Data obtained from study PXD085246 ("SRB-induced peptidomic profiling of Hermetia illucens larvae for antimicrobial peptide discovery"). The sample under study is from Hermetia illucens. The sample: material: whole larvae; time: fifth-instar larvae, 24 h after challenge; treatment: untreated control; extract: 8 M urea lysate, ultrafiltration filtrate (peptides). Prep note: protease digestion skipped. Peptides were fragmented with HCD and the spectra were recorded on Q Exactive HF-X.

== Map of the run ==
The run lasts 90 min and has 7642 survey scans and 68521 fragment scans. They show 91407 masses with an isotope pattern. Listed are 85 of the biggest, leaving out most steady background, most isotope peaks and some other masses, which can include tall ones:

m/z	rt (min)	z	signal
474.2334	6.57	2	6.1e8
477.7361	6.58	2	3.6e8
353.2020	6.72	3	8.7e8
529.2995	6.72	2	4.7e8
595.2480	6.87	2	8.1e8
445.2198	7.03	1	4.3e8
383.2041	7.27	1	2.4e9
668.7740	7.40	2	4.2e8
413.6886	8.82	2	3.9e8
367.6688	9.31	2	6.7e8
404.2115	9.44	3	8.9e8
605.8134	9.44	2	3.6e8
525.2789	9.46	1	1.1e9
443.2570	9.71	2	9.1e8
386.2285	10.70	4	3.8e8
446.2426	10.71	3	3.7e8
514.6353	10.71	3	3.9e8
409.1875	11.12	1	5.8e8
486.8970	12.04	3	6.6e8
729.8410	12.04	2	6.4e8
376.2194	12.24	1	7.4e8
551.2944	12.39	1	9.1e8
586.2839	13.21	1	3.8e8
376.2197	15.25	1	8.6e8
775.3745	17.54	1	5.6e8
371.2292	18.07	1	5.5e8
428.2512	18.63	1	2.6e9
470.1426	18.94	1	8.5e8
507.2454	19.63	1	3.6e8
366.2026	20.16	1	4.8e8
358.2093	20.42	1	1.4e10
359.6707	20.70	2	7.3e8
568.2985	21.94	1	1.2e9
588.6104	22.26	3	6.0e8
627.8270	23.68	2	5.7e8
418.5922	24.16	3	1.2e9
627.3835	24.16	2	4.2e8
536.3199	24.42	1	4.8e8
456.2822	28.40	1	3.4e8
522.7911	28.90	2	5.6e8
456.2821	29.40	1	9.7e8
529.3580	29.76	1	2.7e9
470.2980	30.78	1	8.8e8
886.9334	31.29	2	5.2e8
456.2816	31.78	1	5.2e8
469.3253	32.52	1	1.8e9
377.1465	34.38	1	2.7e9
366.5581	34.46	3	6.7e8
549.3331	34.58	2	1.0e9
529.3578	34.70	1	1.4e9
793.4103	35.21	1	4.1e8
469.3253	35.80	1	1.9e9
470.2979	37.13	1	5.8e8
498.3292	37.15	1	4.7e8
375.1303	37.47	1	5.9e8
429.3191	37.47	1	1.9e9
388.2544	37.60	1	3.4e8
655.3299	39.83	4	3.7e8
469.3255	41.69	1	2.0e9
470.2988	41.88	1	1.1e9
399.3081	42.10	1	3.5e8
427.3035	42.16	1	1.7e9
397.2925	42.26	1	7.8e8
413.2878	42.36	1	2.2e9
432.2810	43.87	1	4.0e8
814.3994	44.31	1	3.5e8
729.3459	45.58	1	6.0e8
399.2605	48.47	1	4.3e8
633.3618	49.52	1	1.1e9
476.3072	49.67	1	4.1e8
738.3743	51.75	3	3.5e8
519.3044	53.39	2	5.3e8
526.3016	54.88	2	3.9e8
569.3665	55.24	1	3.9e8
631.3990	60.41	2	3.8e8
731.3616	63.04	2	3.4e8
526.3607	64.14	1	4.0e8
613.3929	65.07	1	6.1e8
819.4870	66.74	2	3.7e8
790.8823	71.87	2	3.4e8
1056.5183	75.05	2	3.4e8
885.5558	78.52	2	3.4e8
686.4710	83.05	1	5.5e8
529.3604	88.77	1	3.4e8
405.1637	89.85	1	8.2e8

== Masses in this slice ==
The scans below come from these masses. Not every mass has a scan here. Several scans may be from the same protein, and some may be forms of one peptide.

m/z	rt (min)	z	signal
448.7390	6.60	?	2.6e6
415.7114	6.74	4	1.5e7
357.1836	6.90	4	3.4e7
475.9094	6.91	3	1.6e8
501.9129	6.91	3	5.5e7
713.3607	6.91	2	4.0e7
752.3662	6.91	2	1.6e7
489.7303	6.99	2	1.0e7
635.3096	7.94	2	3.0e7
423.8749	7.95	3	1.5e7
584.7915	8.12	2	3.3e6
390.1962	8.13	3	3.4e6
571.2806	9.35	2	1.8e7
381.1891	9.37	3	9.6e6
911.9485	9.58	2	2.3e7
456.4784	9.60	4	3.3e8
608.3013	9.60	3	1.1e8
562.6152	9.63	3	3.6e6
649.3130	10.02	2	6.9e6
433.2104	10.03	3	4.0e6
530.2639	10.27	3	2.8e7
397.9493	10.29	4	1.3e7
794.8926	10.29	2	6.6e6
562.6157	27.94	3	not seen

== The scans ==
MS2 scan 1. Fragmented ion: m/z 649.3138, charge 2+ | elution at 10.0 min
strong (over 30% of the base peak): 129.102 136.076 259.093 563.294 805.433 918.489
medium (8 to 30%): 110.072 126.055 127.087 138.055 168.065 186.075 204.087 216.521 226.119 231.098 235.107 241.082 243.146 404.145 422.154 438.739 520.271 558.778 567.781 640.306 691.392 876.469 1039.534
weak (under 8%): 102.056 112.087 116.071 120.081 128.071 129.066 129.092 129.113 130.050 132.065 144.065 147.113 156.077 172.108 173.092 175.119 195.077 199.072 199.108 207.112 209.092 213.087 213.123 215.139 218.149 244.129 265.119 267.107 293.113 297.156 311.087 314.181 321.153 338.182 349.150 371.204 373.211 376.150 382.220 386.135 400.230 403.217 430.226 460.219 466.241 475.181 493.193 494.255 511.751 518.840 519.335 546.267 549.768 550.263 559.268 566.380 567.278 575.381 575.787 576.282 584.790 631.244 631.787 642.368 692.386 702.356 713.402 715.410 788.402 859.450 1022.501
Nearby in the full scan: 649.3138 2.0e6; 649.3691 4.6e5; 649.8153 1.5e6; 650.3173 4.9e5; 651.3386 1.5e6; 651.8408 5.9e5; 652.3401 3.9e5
Hits:
#1 EEYANKPQRY [99%]
Peak annotations: 102.06 (a1), 112.09 (immonium R-NH3), 129.11 (immonium R), 136.08 (immonium Y), 207.11 (internal YA-CO), 226.12 (internal PQ), 231.10 (a2), 235.11 (internal YA), 241.08 (b2-H2O), 243.15 (internal NK), 259.09 (b2), 265.12 (internal EY-CO), 293.11 (internal EY), 314.18 (internal ANK), 321.15 (y2-NH3), 338.18 (y2), 349.15 (internal YAN), 382.22 (internal PQR), 403.22 (y6++), 404.15 (b3-H2O), 422.15 (b3), 430.23 (y7-NH3++), 438.74 (y7++), 466.24 (y3), 475.18 (b4-H2O), 493.19 (b4), 511.75 (y8-NH3++), 520.27 (y8++), 546.27 (y4-NH3), 549.77 (b9-H2O++), 550.26 (b9-NH3++), 558.78 (b9++), 563.29 (y4), 575.79 (y9-H2O++), 576.28 (y9-NH3++), 584.79 (y9++), 640.31 (precursor-H2O++), 691.39 (y5), 788.40 (y6-NH3), 805.43 (y6), 859.45 (y7-NH3), 876.47 (y7), 1022.50 (y8-NH3), 1039.53 (y8)

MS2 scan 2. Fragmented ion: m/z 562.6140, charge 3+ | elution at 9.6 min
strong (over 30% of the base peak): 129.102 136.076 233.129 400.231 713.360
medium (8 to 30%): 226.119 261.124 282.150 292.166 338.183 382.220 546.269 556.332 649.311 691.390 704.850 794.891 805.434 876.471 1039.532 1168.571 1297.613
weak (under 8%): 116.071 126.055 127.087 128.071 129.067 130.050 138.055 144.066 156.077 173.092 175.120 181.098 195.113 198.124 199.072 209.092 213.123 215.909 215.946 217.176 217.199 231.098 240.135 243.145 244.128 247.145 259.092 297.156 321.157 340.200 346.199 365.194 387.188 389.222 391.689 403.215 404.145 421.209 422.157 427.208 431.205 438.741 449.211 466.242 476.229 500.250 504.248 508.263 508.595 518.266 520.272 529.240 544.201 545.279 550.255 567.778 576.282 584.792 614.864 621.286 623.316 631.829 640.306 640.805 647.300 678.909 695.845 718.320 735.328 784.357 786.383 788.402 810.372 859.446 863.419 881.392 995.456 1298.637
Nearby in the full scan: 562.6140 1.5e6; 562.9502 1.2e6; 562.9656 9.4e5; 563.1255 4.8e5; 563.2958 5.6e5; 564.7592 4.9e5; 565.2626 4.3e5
Compared with scan 1, the neutral mass is about 388.21 Da heavier. The peaks in common include scan 1's y5, y6, y6++, y7, y7++, y8, y8++ and y9++. Moved by the same mass: scan 1's b2 to 647.30 (b5 here), b3 to 810.37 (b6 here), b4 to 881.39 (b7 here).
Hits:
#1 PYKEEYANKPQRY [99%]
Peak annotations: 136.08 (immonium Y), 195.11 (b3++), 198.12 (internal PQ-CO), 226.12 (internal PQ), 231.10 (internal EE-CO), 233.13 (a2), 243.15 (internal NK), 259.09 (internal EE), 261.12 (b2), 282.15 (y4++), 292.17 (internal YK), 321.16 (y2-NH3), 338.18 (y2), 340.20 (internal NKP), 346.20 (y5++), 382.22 (internal PQR), 387.19 (internal KEE), 389.22 (b3), 403.22 (y6++), 404.15 (internal EEY-H2O), 421.21 (internal YKE), 422.16 (internal EEY), 438.74 (y7++), 449.21 (y3-NH3), 466.24 (y3), 500.25 (b4-H2O), 518.27 (b4), 520.27 (y8++), 546.27 (y4-NH3), 550.26 (internal YKEE), 576.28 (y9-NH3++), 584.79 (y9++), 640.31 (y10-H2O++), 640.81 (y10-NH3++), 647.30 (b5), 649.31 (y10++), 691.39 (y5), 704.85 (y11-NH3++), 713.36 (y11++), 786.38 (y12-NH3++), 788.40 (y6-NH3), 794.89 (y12++), 805.43 (y6), 810.37 (b6), 859.45 (y7-NH3), 876.47 (y7), 881.39 (b7), 995.46 (b8), 1039.53 (y8), 1168.57 (y9), 1297.61 (y10)

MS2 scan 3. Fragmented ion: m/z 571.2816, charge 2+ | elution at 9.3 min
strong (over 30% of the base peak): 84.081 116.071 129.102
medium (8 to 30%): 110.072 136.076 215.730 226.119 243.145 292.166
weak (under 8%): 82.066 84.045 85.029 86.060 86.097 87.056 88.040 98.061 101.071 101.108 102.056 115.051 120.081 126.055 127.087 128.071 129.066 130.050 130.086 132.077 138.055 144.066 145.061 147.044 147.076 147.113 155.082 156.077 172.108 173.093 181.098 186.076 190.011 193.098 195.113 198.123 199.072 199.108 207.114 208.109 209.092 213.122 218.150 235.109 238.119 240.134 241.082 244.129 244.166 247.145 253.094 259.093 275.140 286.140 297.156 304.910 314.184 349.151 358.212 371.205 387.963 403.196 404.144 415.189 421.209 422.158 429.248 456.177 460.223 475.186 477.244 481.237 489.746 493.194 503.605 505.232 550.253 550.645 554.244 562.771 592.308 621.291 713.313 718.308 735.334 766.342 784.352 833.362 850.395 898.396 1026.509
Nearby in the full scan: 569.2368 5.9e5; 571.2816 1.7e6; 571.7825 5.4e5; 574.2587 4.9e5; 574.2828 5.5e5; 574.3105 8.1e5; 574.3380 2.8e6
Hits:
#1 YKEEYANKP [99%]
Peak annotations: 84.05 (immonium E-H2O), 84.08 (immonium K-NH3), 87.06 (immonium N), 98.06 (y1-H2O), 101.11 (immonium K), 102.06 (immonium E), 116.07 (y1), 136.08 (immonium Y), 244.17 (y2), 275.14 (b2-NH3), 292.17 (b2), 314.18 (internal ANK), 349.15 (internal YAN), 358.21 (y3), 403.20 (b3-H2O), 404.14 (internal EEY-H2O), 421.21 (b3), 422.16 (internal EEY), 429.25 (y4), 477.24 (internal YANK), 481.24 (y8-NH3++), 489.75 (y8++), 493.19 (internal EEYA), 505.23 (b8-NH3++), 550.25 (b4), 562.77 (precursor-NH3++), 592.31 (y5), 713.31 (b5), 766.34 (b6-H2O), 784.35 (b6), 833.36 (y7-NH3), 850.40 (y7), 898.40 (b7)

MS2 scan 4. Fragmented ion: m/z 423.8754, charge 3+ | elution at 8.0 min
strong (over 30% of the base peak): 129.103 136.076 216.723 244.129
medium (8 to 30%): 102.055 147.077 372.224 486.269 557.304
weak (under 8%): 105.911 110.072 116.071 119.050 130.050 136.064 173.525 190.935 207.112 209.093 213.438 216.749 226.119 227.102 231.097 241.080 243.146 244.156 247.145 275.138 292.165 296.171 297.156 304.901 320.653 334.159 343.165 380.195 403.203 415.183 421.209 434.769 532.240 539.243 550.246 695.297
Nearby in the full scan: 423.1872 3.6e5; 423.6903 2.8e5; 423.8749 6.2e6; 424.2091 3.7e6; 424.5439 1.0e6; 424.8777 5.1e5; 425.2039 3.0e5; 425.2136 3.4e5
Against scan 3, the neutral mass is about 128.06 Da heavier. The peaks in common include that scan's b2, b3 and b4. Shifted by that mass: scan 3's y1 to 244.13 (y2 here), y2 to 372.22 (y3 here), y3 to 486.27 (y4 here), y4 to 557.30 (y5 here).
Hits:
#1 YKEEYANKPQ [99%]
Peak annotations: 102.06 (immonium E), 130.05 (y1-NH3), 136.08 (immonium Y), 147.08 (y1), 226.12 (y2-H2O), 227.10 (y2-NH3), 243.15 (internal NK), 244.13 (y2), 275.14 (b2-NH3), 292.17 (b2), 372.22 (y3), 403.20 (b3-H2O), 421.21 (b3), 486.27 (y4), 532.24 (b4-H2O), 550.25 (b4), 557.30 (y5), 695.30 (b5-H2O)

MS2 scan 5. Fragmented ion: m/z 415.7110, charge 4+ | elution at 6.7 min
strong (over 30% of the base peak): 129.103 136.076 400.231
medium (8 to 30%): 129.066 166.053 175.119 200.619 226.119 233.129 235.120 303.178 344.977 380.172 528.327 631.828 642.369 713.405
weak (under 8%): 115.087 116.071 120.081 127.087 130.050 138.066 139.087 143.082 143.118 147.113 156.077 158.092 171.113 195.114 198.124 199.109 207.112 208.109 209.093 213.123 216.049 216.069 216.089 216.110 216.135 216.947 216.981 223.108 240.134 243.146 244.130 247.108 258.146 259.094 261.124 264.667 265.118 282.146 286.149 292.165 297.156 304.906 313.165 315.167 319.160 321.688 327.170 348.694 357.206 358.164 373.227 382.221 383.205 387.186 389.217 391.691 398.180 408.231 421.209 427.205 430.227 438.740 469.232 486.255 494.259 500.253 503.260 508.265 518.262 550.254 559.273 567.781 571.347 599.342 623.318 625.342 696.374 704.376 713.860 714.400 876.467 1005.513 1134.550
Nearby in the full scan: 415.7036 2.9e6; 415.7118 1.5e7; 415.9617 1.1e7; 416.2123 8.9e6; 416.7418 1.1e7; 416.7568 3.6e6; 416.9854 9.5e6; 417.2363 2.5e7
Hits:
#1 HPYKEEYANKPQR [99%]
Peak annotations: 136.08 (immonium Y), 158.09 (y1-NH3), 175.12 (y1), 198.12 (internal PQ-CO), 200.62 (y3++), 226.12 (internal PQ), 233.13 (internal PY-CO), 235.12 (b2), 240.13 (internal KE-H2O), 243.15 (internal NK), 258.15 (internal KE), 259.09 (internal EE), 261.12 (internal PY), 264.67 (y4++), 286.15 (y2-NH3), 292.17 (internal YK), 303.18 (y2), 319.16 (b5-H2O++), 321.69 (y5++), 348.69 (y6-NH3++), 357.21 (y6++), 380.17 (b3-H2O), 382.22 (y3-H2O), 383.21 (y3-NH3), 387.19 (internal KEE), 389.22 (internal PYK), 398.18 (b3), 400.23 (y3), 421.21 (internal YKE), 430.23 (y7-NH3++), 438.74 (y7++), 494.26 (y8-H2O++), 503.26 (y8++), 508.27 (y12+++), 518.26 (internal PYKE), 528.33 (y4), 550.25 (internal YKEE), 559.27 (y9-NH3++), 567.78 (y9++), 623.32 (y10-NH3++), 625.34 (y5-NH3), 631.83 (y10++), 642.37 (y5), 696.37 (y6-NH3), 713.41 (y6), 876.47 (y7), 1005.51 (y8), 1134.55 (y9)

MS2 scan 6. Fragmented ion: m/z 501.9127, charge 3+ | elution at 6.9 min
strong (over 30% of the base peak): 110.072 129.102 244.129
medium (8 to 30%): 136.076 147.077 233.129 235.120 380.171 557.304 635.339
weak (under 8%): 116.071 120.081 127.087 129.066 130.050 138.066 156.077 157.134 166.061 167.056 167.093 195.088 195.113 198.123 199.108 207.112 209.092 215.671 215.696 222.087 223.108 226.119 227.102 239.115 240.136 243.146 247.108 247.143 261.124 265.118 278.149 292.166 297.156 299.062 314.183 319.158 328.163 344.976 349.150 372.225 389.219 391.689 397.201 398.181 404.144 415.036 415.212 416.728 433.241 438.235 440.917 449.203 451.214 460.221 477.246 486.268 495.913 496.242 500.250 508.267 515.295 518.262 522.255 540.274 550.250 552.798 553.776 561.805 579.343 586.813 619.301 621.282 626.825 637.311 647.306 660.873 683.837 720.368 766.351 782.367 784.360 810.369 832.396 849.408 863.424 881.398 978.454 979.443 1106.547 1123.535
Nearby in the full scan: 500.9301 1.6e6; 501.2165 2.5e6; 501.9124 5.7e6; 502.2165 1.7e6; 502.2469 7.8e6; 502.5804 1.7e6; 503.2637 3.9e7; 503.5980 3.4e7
Compared with scan 5, the neutral mass is about 156.10 Da lighter. Recurring here: that scan's b2 and b3. Shifted by that mass: scan 5's y2 to 147.08 (y1 here), y3 to 244.13 (y2 here), y4 to 372.23 (y3 here), y5 to 486.27 (y4 here), y6 to 557.30 (y5 here).
Hits:
#1 HPYKEEYANKPQ [99%]
Peak annotations: 110.07 (immonium H), 129.07 (y1-H2O), 130.05 (y1-NH3), 136.08 (immonium Y), 147.08 (y1), 226.12 (y2-H2O), 227.10 (y2-NH3), 233.13 (internal PY-CO), 235.12 (b2), 243.15 (internal NK), 244.13 (y2), 261.12 (internal PY), 292.17 (internal YK), 314.18 (internal ANK), 319.16 (b5-H2O++), 328.16 (b5++), 349.15 (internal YAN), 372.23 (y3), 380.17 (b3-H2O), 389.22 (internal PYK), 398.18 (b3), 477.25 (internal YANK), 486.27 (y4), 495.91 (precursor-H2O+++), 496.24 (precursor-NH3+++), 508.27 (b4-H2O), 518.26 (internal PYKE), 540.27 (y5-NH3), 550.25 (internal YKEE), 553.78 (y9++), 557.30 (y5), 637.31 (b5-H2O), 647.31 (internal PYKEE), 683.84 (y11++), 720.37 (y6), 766.35 (b6-H2O), 784.36 (b6), 810.37 (internal PYKEEY), 849.41 (y7), 978.45 (y8), 1106.55 (y9)

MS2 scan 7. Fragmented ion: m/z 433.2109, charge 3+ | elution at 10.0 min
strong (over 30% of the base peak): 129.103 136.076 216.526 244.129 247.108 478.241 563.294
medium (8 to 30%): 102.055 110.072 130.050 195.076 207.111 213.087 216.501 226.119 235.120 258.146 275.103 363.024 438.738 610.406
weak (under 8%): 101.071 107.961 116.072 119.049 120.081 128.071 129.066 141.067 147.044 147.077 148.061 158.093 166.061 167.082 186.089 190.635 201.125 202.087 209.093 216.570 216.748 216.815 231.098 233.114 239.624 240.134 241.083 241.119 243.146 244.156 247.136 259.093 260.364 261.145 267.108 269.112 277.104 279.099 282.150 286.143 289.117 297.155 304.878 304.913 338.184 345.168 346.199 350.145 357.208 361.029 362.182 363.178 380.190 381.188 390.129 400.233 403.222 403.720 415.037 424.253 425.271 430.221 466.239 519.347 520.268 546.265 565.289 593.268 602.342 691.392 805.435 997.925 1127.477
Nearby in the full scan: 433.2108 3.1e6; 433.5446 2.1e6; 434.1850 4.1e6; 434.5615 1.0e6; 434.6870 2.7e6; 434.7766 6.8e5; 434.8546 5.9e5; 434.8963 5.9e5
Same neutral mass as scan 1, at another charge and at about the same time. The peaks in common include that scan's y2, y3, y4, y5, y6, y6++, y7++ and y8++.
Hits:
#1 EEYANKPQRY [99%]
Peak annotations: 101.07 (immonium Q), 102.06 (a1), 136.08 (immonium Y), 231.10 (a2), 241.08 (b2-H2O), 259.09 (b2), 282.15 (y4++), 338.18 (y2), 346.20 (y5++), 403.22 (y6++), 430.22 (y7-NH3++), 438.74 (y7++), 466.24 (y3), 520.27 (y8++), 546.27 (y4-NH3), 563.29 (y4), 691.39 (y5), 805.44 (y6)

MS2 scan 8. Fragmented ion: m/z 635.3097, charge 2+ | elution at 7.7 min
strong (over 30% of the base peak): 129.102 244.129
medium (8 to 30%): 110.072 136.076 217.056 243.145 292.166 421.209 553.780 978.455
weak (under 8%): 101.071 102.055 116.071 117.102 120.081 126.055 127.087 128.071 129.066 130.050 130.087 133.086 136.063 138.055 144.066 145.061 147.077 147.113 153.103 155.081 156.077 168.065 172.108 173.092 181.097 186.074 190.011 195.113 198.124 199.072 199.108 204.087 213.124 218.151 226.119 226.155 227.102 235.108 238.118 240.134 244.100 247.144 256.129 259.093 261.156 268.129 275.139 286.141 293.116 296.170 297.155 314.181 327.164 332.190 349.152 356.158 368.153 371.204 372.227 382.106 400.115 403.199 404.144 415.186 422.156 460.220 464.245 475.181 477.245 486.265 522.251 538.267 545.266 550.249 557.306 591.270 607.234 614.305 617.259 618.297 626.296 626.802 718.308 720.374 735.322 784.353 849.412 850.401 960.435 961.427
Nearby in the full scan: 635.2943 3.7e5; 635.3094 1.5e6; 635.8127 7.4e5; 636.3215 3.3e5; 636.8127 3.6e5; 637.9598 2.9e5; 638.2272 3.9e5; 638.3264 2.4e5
The same neutral mass as scan 4, at another charge and at about the same time. The peaks in common include scan 4's b2, b3, b4, y1, y2, y3, y4 and y5.
Hits:
#1 YKEEYANKPQ [99%]
Peak annotations: 101.07 (immonium Q), 102.06 (immonium E), 129.07 (y1-H2O), 130.05 (y1-NH3), 136.08 (immonium Y), 147.08 (y1), 226.12 (y2-H2O), 227.10 (y2-NH3), 244.13 (y2), 275.14 (b2-NH3), 292.17 (b2), 314.18 (internal ANK), 349.15 (internal YAN), 372.23 (y3), 403.20 (b3-H2O), 404.14 (internal EEY-H2O), 421.21 (b3), 422.16 (internal EEY), 477.25 (internal YANK), 486.27 (y4), 545.27 (y9-NH3++), 550.25 (b4), 553.78 (y9++), 557.31 (y5), 626.80 (precursor-NH3++), 720.37 (y6), 784.35 (b6), 849.41 (y7), 960.44 (y8-H2O), 961.43 (y8-NH3), 978.46 (y8)

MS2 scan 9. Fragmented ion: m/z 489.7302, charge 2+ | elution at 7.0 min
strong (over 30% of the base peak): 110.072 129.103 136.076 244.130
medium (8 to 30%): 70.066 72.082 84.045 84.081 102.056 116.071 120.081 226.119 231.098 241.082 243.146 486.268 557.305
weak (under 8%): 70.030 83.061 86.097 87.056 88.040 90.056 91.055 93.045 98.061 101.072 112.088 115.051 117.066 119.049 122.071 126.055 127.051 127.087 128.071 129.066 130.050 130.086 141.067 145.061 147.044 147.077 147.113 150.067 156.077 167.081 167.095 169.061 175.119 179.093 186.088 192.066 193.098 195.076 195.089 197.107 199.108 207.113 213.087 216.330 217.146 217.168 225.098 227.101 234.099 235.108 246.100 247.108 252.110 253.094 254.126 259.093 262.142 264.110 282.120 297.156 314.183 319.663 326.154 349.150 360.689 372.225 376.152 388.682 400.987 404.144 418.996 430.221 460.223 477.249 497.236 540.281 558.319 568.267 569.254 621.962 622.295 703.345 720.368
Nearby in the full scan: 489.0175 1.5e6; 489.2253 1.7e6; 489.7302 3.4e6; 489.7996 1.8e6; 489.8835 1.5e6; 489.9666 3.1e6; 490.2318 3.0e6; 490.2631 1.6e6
Relative to scan 4, this peptide measures about 291.16 Da lighter. Recurring here: that scan's y1, y2, y3, y4 and y5. Shifted by that mass: that scan's b4 to 259.09 (b2 here).
Hits:
#1 EEYANKPQ [98%]
Peak annotations: 70.07 (immonium P), 84.05 (immonium E-H2O), 84.08 (immonium K-NH3), 87.06 (immonium N), 101.07 (immonium Q), 102.06 (a1), 129.07 (y1-H2O), 130.05 (y1-NH3), 136.08 (immonium Y), 147.08 (y1), 226.12 (y2-H2O), 227.10 (y2-NH3), 231.10 (a2), 241.08 (b2-H2O), 244.13 (y2), 259.09 (b2), 314.18 (internal ANK), 349.15 (internal YAN), 360.69 (y6++), 372.23 (y3), 404.14 (b3-H2O), 477.25 (internal YANK), 486.27 (y4), 540.28 (y5-NH3), 557.31 (y5), 703.35 (y6-NH3), 720.37 (y6)

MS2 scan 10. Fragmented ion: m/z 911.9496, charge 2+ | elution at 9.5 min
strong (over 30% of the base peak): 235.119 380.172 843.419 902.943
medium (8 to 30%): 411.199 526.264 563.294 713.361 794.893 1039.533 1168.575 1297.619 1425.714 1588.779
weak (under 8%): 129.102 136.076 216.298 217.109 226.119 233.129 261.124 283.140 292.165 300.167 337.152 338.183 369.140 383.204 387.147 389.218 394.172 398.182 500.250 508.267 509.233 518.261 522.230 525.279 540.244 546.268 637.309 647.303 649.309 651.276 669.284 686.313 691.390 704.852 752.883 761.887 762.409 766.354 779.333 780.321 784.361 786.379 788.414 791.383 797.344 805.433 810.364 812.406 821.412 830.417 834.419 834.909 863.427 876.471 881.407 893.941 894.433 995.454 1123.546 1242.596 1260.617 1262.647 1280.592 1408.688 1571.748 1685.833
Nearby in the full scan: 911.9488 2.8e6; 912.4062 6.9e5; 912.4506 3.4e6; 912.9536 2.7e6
Compared with scan 2, the neutral mass is about 137.06 Da heavier. Shared peaks include that scan's y6, y7, y8, y9, y10, y10++, y11++ and y12++. Shifted by that mass: that scan's b2 to 398.18 (b3 here), b5 to 784.36 (b6 here).
Hits:
#1 HPYKEEYANKPQRY [99%]
Peak annotations: 136.08 (immonium Y), 217.11 (b2-H2O), 226.12 (internal PQ), 233.13 (internal PY-CO), 235.12 (b2), 261.12 (internal PY), 292.17 (internal YK), 338.18 (y2), 380.17 (b3-H2O), 389.22 (internal PYK), 398.18 (b3), 508.27 (b4-H2O), 518.26 (internal PYKE), 546.27 (y4-NH3), 563.29 (y4), 637.31 (b5-H2O), 647.30 (internal PYKEE), 649.31 (y10++), 691.39 (y5), 704.85 (y11-NH3++), 713.36 (y11++), 766.35 (b6-H2O), 784.36 (b6), 786.38 (y12-NH3++), 794.89 (y12++), 805.43 (y6), 810.36 (internal PYKEEY), 812.41 (b13-H2O++), 821.41 (b13++), 834.42 (y13-H2O++), 834.91 (y13-NH3++), 843.42 (y13++), 876.47 (y7), 902.94 (precursor-H2O++), 1039.53 (y8), 1168.58 (y9), 1242.60 (b10-H2O), 1280.59 (y10-NH3), 1297.62 (y10), 1408.69 (y11-NH3), 1425.71 (y11), 1571.75 (y12-NH3), 1588.78 (y12), 1685.83 (y13)

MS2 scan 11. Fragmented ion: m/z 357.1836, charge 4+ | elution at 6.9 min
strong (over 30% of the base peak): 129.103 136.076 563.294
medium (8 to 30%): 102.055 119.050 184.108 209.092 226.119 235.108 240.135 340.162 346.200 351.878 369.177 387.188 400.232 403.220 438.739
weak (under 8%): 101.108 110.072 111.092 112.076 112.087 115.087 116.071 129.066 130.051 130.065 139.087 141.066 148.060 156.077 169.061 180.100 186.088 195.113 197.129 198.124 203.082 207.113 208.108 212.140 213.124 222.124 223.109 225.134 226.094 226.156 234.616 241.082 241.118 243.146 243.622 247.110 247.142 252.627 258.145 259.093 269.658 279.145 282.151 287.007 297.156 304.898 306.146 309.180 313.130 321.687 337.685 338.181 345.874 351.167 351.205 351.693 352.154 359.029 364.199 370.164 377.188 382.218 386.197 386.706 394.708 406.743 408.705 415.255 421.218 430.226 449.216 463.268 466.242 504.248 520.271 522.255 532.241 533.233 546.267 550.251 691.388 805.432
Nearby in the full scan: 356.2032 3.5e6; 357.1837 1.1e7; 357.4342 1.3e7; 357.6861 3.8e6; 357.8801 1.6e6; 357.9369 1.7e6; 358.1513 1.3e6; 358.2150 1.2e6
Relative to scan 1, this peptide measures about 128.09 Da heavier. The peaks in common include scan 1's y2, y3, y4, y5, y6, y6++, y7++ and y8++. Shifted by that mass: scan 1's b2 to 387.19 (b3 here), b3 to 550.25 (b4 here).
Hits:
#1 KEEYANKPQRY [99%]
Peak annotations: 101.11 (a1), 102.06 (immonium E), 112.09 (immonium R-NH3), 136.08 (immonium Y), 186.09 (internal AN), 198.12 (internal PQ-CO), 207.11 (internal YA-CO), 226.12 (internal PQ), 226.16 (internal KP), 235.11 (internal YA), 240.14 (b2-H2O), 241.08 (internal EE-H2O), 241.12 (b2-NH3), 243.15 (internal NK), 258.15 (b2), 259.09 (internal EE), 282.15 (y4++), 337.69 (y5-NH3++), 338.18 (y2), 346.20 (y5++), 369.18 (b3-H2O), 370.16 (b3-NH3), 382.22 (internal PQR), 387.19 (b3), 394.71 (y6-NH3++), 403.22 (y6++), 430.23 (y7-NH3++), 438.74 (y7++), 449.22 (y3-NH3), 466.24 (y3), 520.27 (y8++), 522.26 (a4), 532.24 (b4-H2O), 546.27 (y4-NH3), 550.25 (b4), 563.29 (y4), 691.39 (y5), 805.43 (y6)

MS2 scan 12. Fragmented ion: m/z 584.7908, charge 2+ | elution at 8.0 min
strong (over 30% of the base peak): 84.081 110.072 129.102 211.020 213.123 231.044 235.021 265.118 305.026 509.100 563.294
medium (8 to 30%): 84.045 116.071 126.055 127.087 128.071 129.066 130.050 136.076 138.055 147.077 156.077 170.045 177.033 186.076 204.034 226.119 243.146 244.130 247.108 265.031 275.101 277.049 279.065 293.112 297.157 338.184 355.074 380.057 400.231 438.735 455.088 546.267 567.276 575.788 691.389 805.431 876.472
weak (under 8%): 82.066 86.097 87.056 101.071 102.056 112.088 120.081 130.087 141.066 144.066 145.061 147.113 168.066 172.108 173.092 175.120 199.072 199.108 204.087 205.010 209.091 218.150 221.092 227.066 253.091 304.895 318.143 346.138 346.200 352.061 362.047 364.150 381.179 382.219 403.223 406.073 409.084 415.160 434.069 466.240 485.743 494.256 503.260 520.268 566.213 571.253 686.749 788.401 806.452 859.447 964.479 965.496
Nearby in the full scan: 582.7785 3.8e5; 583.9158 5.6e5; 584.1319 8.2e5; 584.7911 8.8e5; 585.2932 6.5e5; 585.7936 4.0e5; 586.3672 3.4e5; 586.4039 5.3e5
Relative to scan 7, the neutral mass is about 129.04 Da lighter. The peaks in common include that scan's y3, y4, y5, y5++, y6, y6++, y7++ and y8++.
Hits:
#1 EYANKPQRY [99%]
Peak annotations: 84.05 (immonium E-H2O), 84.08 (immonium K-NH3), 87.06 (immonium N), 101.07 (immonium Q), 102.06 (a1), 112.09 (immonium R-NH3), 136.08 (immonium Y), 265.12 (a2), 275.10 (b2-H2O), 293.11 (b2), 338.18 (y2), 346.14 (b3-H2O), 346.20 (y5++), 364.15 (b3), 382.22 (internal PQR), 403.22 (y6++), 438.74 (y7++), 466.24 (y3), 485.74 (b8-NH3++), 494.26 (b8++), 520.27 (y8++), 546.27 (y4-NH3), 563.29 (y4), 575.79 (precursor-H2O++), 691.39 (y5), 788.40 (y6-NH3), 805.43 (y6), 859.45 (y7-NH3), 876.47 (y7)

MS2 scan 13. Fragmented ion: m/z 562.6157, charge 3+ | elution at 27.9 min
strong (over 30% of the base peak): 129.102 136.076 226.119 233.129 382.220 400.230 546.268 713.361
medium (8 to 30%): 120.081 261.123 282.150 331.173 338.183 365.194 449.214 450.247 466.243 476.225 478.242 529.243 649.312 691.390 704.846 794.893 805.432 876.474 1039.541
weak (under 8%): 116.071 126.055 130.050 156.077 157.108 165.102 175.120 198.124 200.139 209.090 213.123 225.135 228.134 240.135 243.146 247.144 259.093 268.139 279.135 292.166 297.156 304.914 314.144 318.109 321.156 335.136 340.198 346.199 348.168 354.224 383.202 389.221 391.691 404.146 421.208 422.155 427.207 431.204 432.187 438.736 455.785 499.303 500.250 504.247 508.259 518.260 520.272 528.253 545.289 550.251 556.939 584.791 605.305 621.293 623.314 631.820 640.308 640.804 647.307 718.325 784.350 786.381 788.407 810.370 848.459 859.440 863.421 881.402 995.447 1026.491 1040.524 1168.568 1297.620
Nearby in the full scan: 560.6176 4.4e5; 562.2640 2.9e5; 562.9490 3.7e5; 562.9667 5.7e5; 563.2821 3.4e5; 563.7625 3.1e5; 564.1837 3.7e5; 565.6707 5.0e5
The same precursor as scan 2, but 18 min later. Shared peaks include that scan's y8, y8++, y9, y9++, y10, y10++, y11++ and y12++.
Hits:
#1 PYKEEYANKPQRY [99%]
Peak annotations: 136.08 (immonium Y), 198.12 (internal PQ-CO), 226.12 (internal PQ), 233.13 (a2), 243.15 (internal NK), 259.09 (internal EE), 261.12 (b2), 282.15 (y4++), 292.17 (internal YK), 321.16 (y2-NH3), 338.18 (y2), 340.20 (internal NKP), 346.20 (y5++), 382.22 (internal PQR), 389.22 (b3), 404.15 (internal EEY-H2O), 421.21 (internal YKE), 422.16 (internal EEY), 438.74 (y7++), 449.21 (y3-NH3), 466.24 (y3), 500.25 (b4-H2O), 518.26 (b4), 520.27 (y8++), 546.27 (y4-NH3), 550.25 (internal YKEE), 556.94 (precursor-NH3+++), 584.79 (y9++), 640.31 (y10-H2O++), 640.80 (y10-NH3++), 647.31 (b5), 649.31 (y10++), 691.39 (y5), 704.85 (y11-NH3++), 713.36 (y11++), 786.38 (y12-NH3++), 788.41 (y6-NH3), 794.89 (y12++), 805.43 (y6), 810.37 (b6), 859.44 (y7-NH3), 876.47 (y7), 881.40 (b7), 995.45 (b8), 1039.54 (y8), 1168.57 (y9), 1297.62 (y10)

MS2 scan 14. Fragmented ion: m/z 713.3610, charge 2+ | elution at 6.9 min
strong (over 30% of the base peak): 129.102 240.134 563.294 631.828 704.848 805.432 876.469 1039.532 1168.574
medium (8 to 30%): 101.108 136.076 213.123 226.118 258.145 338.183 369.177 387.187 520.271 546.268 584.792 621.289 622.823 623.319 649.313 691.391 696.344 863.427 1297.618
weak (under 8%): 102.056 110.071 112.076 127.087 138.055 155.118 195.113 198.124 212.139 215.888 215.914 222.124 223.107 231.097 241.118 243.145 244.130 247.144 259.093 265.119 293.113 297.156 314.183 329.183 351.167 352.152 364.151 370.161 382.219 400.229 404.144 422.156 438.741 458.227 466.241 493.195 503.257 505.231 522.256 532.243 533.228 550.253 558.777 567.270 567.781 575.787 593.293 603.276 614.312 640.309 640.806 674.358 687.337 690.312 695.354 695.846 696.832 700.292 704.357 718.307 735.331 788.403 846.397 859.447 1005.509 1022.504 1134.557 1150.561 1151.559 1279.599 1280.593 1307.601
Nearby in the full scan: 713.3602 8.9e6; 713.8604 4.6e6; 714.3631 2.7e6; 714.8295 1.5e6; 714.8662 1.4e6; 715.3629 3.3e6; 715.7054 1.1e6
Same neutral mass as scan 11, in a different charge state and at about the same time. The peaks in common include scan 11's b4, y2, y3, y4, y5, y6, y7++ and y8++.
Hits:
#1 KEEYANKPQRY [99%]
Peak annotations: 101.11 (a1), 102.06 (immonium E), 136.08 (immonium Y), 198.12 (internal PQ-CO), 226.12 (internal PQ), 231.10 (internal EE-CO), 240.13 (b2-H2O), 241.12 (b2-NH3), 243.15 (internal NK), 258.15 (b2), 259.09 (internal EE), 265.12 (internal EY-CO), 293.11 (internal EY), 314.18 (internal ANK), 338.18 (y2), 364.15 (internal EYA), 369.18 (b3-H2O), 370.16 (b3-NH3), 382.22 (internal PQR), 387.19 (b3), 404.14 (internal EEY-H2O), 422.16 (internal EEY), 438.74 (y7++), 466.24 (y3), 493.20 (internal EEYA), 520.27 (y8++), 522.26 (a4), 532.24 (b4-H2O), 533.23 (b4-NH3), 546.27 (y4-NH3), 550.25 (b4), 563.29 (y4), 575.79 (y9-H2O++), 584.79 (y9++), 593.29 (a5), 603.28 (b5-H2O), 614.31 (b10-NH3++), 621.29 (b5), 622.82 (b10++), 623.32 (b10++ 13C), 640.31 (y10-H2O++), 640.81 (y10-H2O++ 13C), 649.31 (y10++), 674.36 (y5-NH3), 691.39 (y5), 704.36 (precursor-H2O++), 704.85 (precursor-NH3++), 718.31 (b6-NH3), 735.33 (b6), 788.40 (y6-NH3), 805.43 (y6), 846.40 (b7-NH3), 859.45 (y7-NH3), 863.43 (b7), 876.47 (y7), 1022.50 (y8-NH3), 1039.53 (y8), 1150.56 (y9-H2O), 1151.56 (y9-NH3), 1168.57 (y9), 1279.60 (y10-H2O), 1280.59 (y10-NH3), 1297.62 (y10)

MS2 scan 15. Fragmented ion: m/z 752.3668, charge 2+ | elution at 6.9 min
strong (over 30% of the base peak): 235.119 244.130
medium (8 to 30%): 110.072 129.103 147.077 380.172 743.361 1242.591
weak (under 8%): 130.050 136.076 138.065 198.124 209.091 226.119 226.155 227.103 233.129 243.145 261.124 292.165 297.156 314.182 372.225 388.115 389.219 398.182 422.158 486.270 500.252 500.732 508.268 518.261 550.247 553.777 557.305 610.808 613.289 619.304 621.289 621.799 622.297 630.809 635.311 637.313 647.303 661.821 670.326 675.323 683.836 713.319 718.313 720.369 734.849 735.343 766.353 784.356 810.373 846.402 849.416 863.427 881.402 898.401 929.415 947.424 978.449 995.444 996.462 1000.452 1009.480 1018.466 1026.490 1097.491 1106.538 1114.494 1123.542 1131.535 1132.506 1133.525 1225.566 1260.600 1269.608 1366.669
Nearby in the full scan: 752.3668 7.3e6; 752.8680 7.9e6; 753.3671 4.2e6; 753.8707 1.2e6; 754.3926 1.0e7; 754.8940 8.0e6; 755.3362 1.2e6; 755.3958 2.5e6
The same neutral mass as scan 6, at another charge and at about the same time. Recurring here: scan 6's y4, y5, y6, y7, y8, y9, y9++ and y11++.
Hits:
#1 HPYKEEYANKPQ [99%]
Peak annotations: 110.07 (immonium H), 130.05 (y1-NH3), 136.08 (immonium Y), 147.08 (y1), 226.12 (y2-H2O), 226.16 (internal KP), 227.10 (y2-NH3), 233.13 (internal PY-CO), 235.12 (b2), 243.15 (internal NK), 244.13 (y2), 261.12 (internal PY), 292.17 (internal YK), 314.18 (internal ANK), 372.23 (y3), 380.17 (b3-H2O), 389.22 (internal PYK), 398.18 (b3), 422.16 (internal EEY), 486.27 (y4), 500.73 (b8-H2O++), 508.27 (b4-H2O), 518.26 (internal PYKE), 553.78 (y9++), 557.31 (y5), 621.80 (b10-H2O++), 622.30 (b10-NH3++), 630.81 (b10++), 635.31 (y10++), 637.31 (b5-H2O), 647.30 (internal PYKEE), 670.33 (b11-H2O++), 675.32 (y11-NH3++), 683.84 (y11++), 720.37 (y6), 743.36 (precursor-H2O++), 766.35 (b6-H2O), 784.36 (b6), 810.37 (internal PYKEEY), 849.42 (y7), 929.42 (b7-H2O), 947.42 (b7), 978.45 (y8), 1000.45 (b8-H2O), 1018.47 (b8), 1106.54 (y9), 1114.49 (b9-H2O), 1132.51 (b9), 1242.59 (b10-H2O), 1260.60 (b10), 1269.61 (y10), 1366.67 (y11)

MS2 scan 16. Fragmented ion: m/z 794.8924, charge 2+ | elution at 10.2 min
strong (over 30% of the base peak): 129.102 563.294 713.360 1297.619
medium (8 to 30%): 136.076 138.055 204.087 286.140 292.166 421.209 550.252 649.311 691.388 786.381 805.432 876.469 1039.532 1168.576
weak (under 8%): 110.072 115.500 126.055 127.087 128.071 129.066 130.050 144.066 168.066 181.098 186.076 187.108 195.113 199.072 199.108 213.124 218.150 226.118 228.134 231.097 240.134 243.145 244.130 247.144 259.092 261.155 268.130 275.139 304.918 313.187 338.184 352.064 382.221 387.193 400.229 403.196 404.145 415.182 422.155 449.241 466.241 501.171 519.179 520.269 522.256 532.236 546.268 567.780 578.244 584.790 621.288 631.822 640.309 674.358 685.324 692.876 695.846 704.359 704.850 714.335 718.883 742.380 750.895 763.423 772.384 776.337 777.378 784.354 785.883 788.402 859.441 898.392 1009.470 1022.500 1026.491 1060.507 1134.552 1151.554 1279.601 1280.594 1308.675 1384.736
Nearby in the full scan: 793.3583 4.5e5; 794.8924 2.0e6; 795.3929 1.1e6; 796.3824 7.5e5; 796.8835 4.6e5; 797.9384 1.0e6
Relative to scan 2, the neutral mass is about 97.05 Da lighter. The peaks in common include scan 2's y7, y8, y8++, y9, y9++, y10, y10++ and y11++. Shifted by that mass: that scan's b3 to 292.17 (b2 here), b4 to 421.21 (b3 here), b5 to 550.25 (b4 here), b7 to 784.35 (b6 here), b8 to 898.39 (b7 here).
Hits:
#1 YKEEYANKPQRY [99%]
Peak annotations: 136.08 (immonium Y), 226.12 (internal PQ), 231.10 (internal EE-CO), 243.15 (internal NK), 259.09 (internal EE), 275.14 (b2-NH3), 292.17 (b2), 338.18 (y2), 382.22 (internal PQR), 403.20 (b3-H2O), 404.15 (internal EEY-H2O), 421.21 (b3), 422.16 (internal EEY), 466.24 (y3), 520.27 (y8++), 522.26 (a4), 532.24 (b4-H2O), 546.27 (y4-NH3), 550.25 (b4), 563.29 (y4), 584.79 (y9++), 640.31 (y10-H2O++), 649.31 (y10++), 674.36 (y5-NH3), 691.39 (y5), 695.85 (b11-NH3++), 704.36 (b11++), 704.85 (y11-NH3++), 713.36 (y11++), 784.35 (b6), 785.88 (precursor-H2O++), 786.38 (precursor-NH3++), 788.40 (y6-NH3), 805.43 (y6), 859.44 (y7-NH3), 876.47 (y7), 898.39 (b7), 1009.47 (b8-NH3), 1022.50 (y8-NH3), 1026.49 (b8), 1039.53 (y8), 1151.55 (y9-NH3), 1168.58 (y9), 1279.60 (y10-H2O), 1280.59 (y10-NH3), 1297.62 (y10)

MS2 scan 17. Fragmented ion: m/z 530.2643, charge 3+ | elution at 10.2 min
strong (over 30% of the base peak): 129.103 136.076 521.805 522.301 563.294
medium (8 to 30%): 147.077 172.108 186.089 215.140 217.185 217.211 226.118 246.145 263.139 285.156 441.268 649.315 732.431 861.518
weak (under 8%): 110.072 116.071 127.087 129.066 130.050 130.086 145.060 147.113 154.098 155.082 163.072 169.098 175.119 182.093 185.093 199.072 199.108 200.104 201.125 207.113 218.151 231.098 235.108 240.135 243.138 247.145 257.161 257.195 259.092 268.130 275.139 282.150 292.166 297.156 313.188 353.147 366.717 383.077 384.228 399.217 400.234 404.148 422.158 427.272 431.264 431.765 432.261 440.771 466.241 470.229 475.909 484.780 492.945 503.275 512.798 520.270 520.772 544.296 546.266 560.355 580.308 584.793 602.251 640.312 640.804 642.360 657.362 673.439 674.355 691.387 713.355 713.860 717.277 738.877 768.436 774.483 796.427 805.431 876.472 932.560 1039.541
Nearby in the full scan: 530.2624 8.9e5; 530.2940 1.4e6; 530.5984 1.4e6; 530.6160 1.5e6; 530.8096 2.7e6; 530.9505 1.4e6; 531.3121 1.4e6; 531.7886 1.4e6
The same neutral mass as scan 16, at another charge and at about the same time. Shared peaks include scan 16's y5, y6, y7, y8, y8++, y9++, y10++ and y11++.
Hits:
#1 YKEEYANKPQRY [99%]
Peak annotations: 136.08 (immonium Y), 275.14 (b2-NH3), 282.15 (y4++), 292.17 (b2), 466.24 (y3), 475.91 (y11+++), 520.27 (y8++), 520.77 (y8++ 13C), 546.27 (y4-NH3), 563.29 (y4), 584.79 (y9++), 640.31 (y10-H2O++), 640.80 (y10-NH3++), 649.32 (y10++), 674.36 (y5-NH3), 691.39 (y5), 713.36 (y11++), 713.86 (y11++ 13C), 805.43 (y6), 876.47 (y7), 1039.54 (y8)

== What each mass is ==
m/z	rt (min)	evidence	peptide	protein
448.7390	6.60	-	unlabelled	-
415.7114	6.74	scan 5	HPYKEEYANKPQR	Pupal cuticle protein Edg-78E (A0A7R8Z2C7)
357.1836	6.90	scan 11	KEEYANKPQRY	Pupal cuticle protein Edg-78E (A0A7R8Z2C7)
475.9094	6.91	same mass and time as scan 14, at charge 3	KEEYANKPQRY	Pupal cuticle protein Edg-78E (A0A7R8Z2C7)
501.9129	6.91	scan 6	HPYKEEYANKPQ	Pupal cuticle protein Edg-78E (A0A7R8Z2C7)
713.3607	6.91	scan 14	KEEYANKPQRY	Pupal cuticle protein Edg-78E (A0A7R8Z2C7)
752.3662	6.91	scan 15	HPYKEEYANKPQ	Pupal cuticle protein Edg-78E (A0A7R8Z2C7)
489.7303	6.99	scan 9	EEYANKPQ	Pupal cuticle protein Edg-78E (A0A7R8Z2C7)
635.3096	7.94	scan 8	YKEEYANKPQ	Pupal cuticle protein Edg-78E (A0A7R8Z2C7)
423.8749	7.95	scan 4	YKEEYANKPQ	Pupal cuticle protein Edg-78E (A0A7R8Z2C7)
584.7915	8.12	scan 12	EYANKPQRY	Pupal cuticle protein Edg-78E (A0A7R8Z2C7)
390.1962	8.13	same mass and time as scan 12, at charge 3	EYANKPQRY	Pupal cuticle protein Edg-78E (A0A7R8Z2C7)
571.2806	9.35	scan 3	YKEEYANKP	Pupal cuticle protein Edg-78E (A0A7R8Z2C7)
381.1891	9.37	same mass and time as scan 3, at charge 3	YKEEYANKP	Pupal cuticle protein Edg-78E (A0A7R8Z2C7)
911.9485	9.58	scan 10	HPYKEEYANKPQRY	Pupal cuticle protein Edg-78E (A0A7R8Z2C7)
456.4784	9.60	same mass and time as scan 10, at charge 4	HPYKEEYANKPQRY	Pupal cuticle protein Edg-78E (A0A7R8Z2C7)
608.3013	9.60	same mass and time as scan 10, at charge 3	HPYKEEYANKPQRY	Pupal cuticle protein Edg-78E (A0A7R8Z2C7)
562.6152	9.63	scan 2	PYKEEYANKPQRY	Pupal cuticle protein Edg-78E (A0A7R8Z2C7)
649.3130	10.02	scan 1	EEYANKPQRY	Pupal cuticle protein Edg-78E (A0A7R8Z2C7)
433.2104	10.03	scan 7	EEYANKPQRY	Pupal cuticle protein Edg-78E (A0A7R8Z2C7)
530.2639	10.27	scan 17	YKEEYANKPQRY	Pupal cuticle protein Edg-78E (A0A7R8Z2C7)
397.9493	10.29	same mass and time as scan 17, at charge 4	YKEEYANKPQRY	Pupal cuticle protein Edg-78E (A0A7R8Z2C7)
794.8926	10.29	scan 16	YKEEYANKPQRY	Pupal cuticle protein Edg-78E (A0A7R8Z2C7)
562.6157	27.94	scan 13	PYKEEYANKPQRY	Pupal cuticle protein Edg-78E (A0A7R8Z2C7)

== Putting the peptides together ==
- Scans 1, 2, 3, 4, 5, 6, 7, 8, 9, 10, 11, 12, 13, 14, 15, 16 and 17: 11 peptides of Pupal cuticle protein Edg-78E (HERILL_LOCUS13159, A0A7R8Z2C7). These scans cover residues 116-129 of its 129 residues.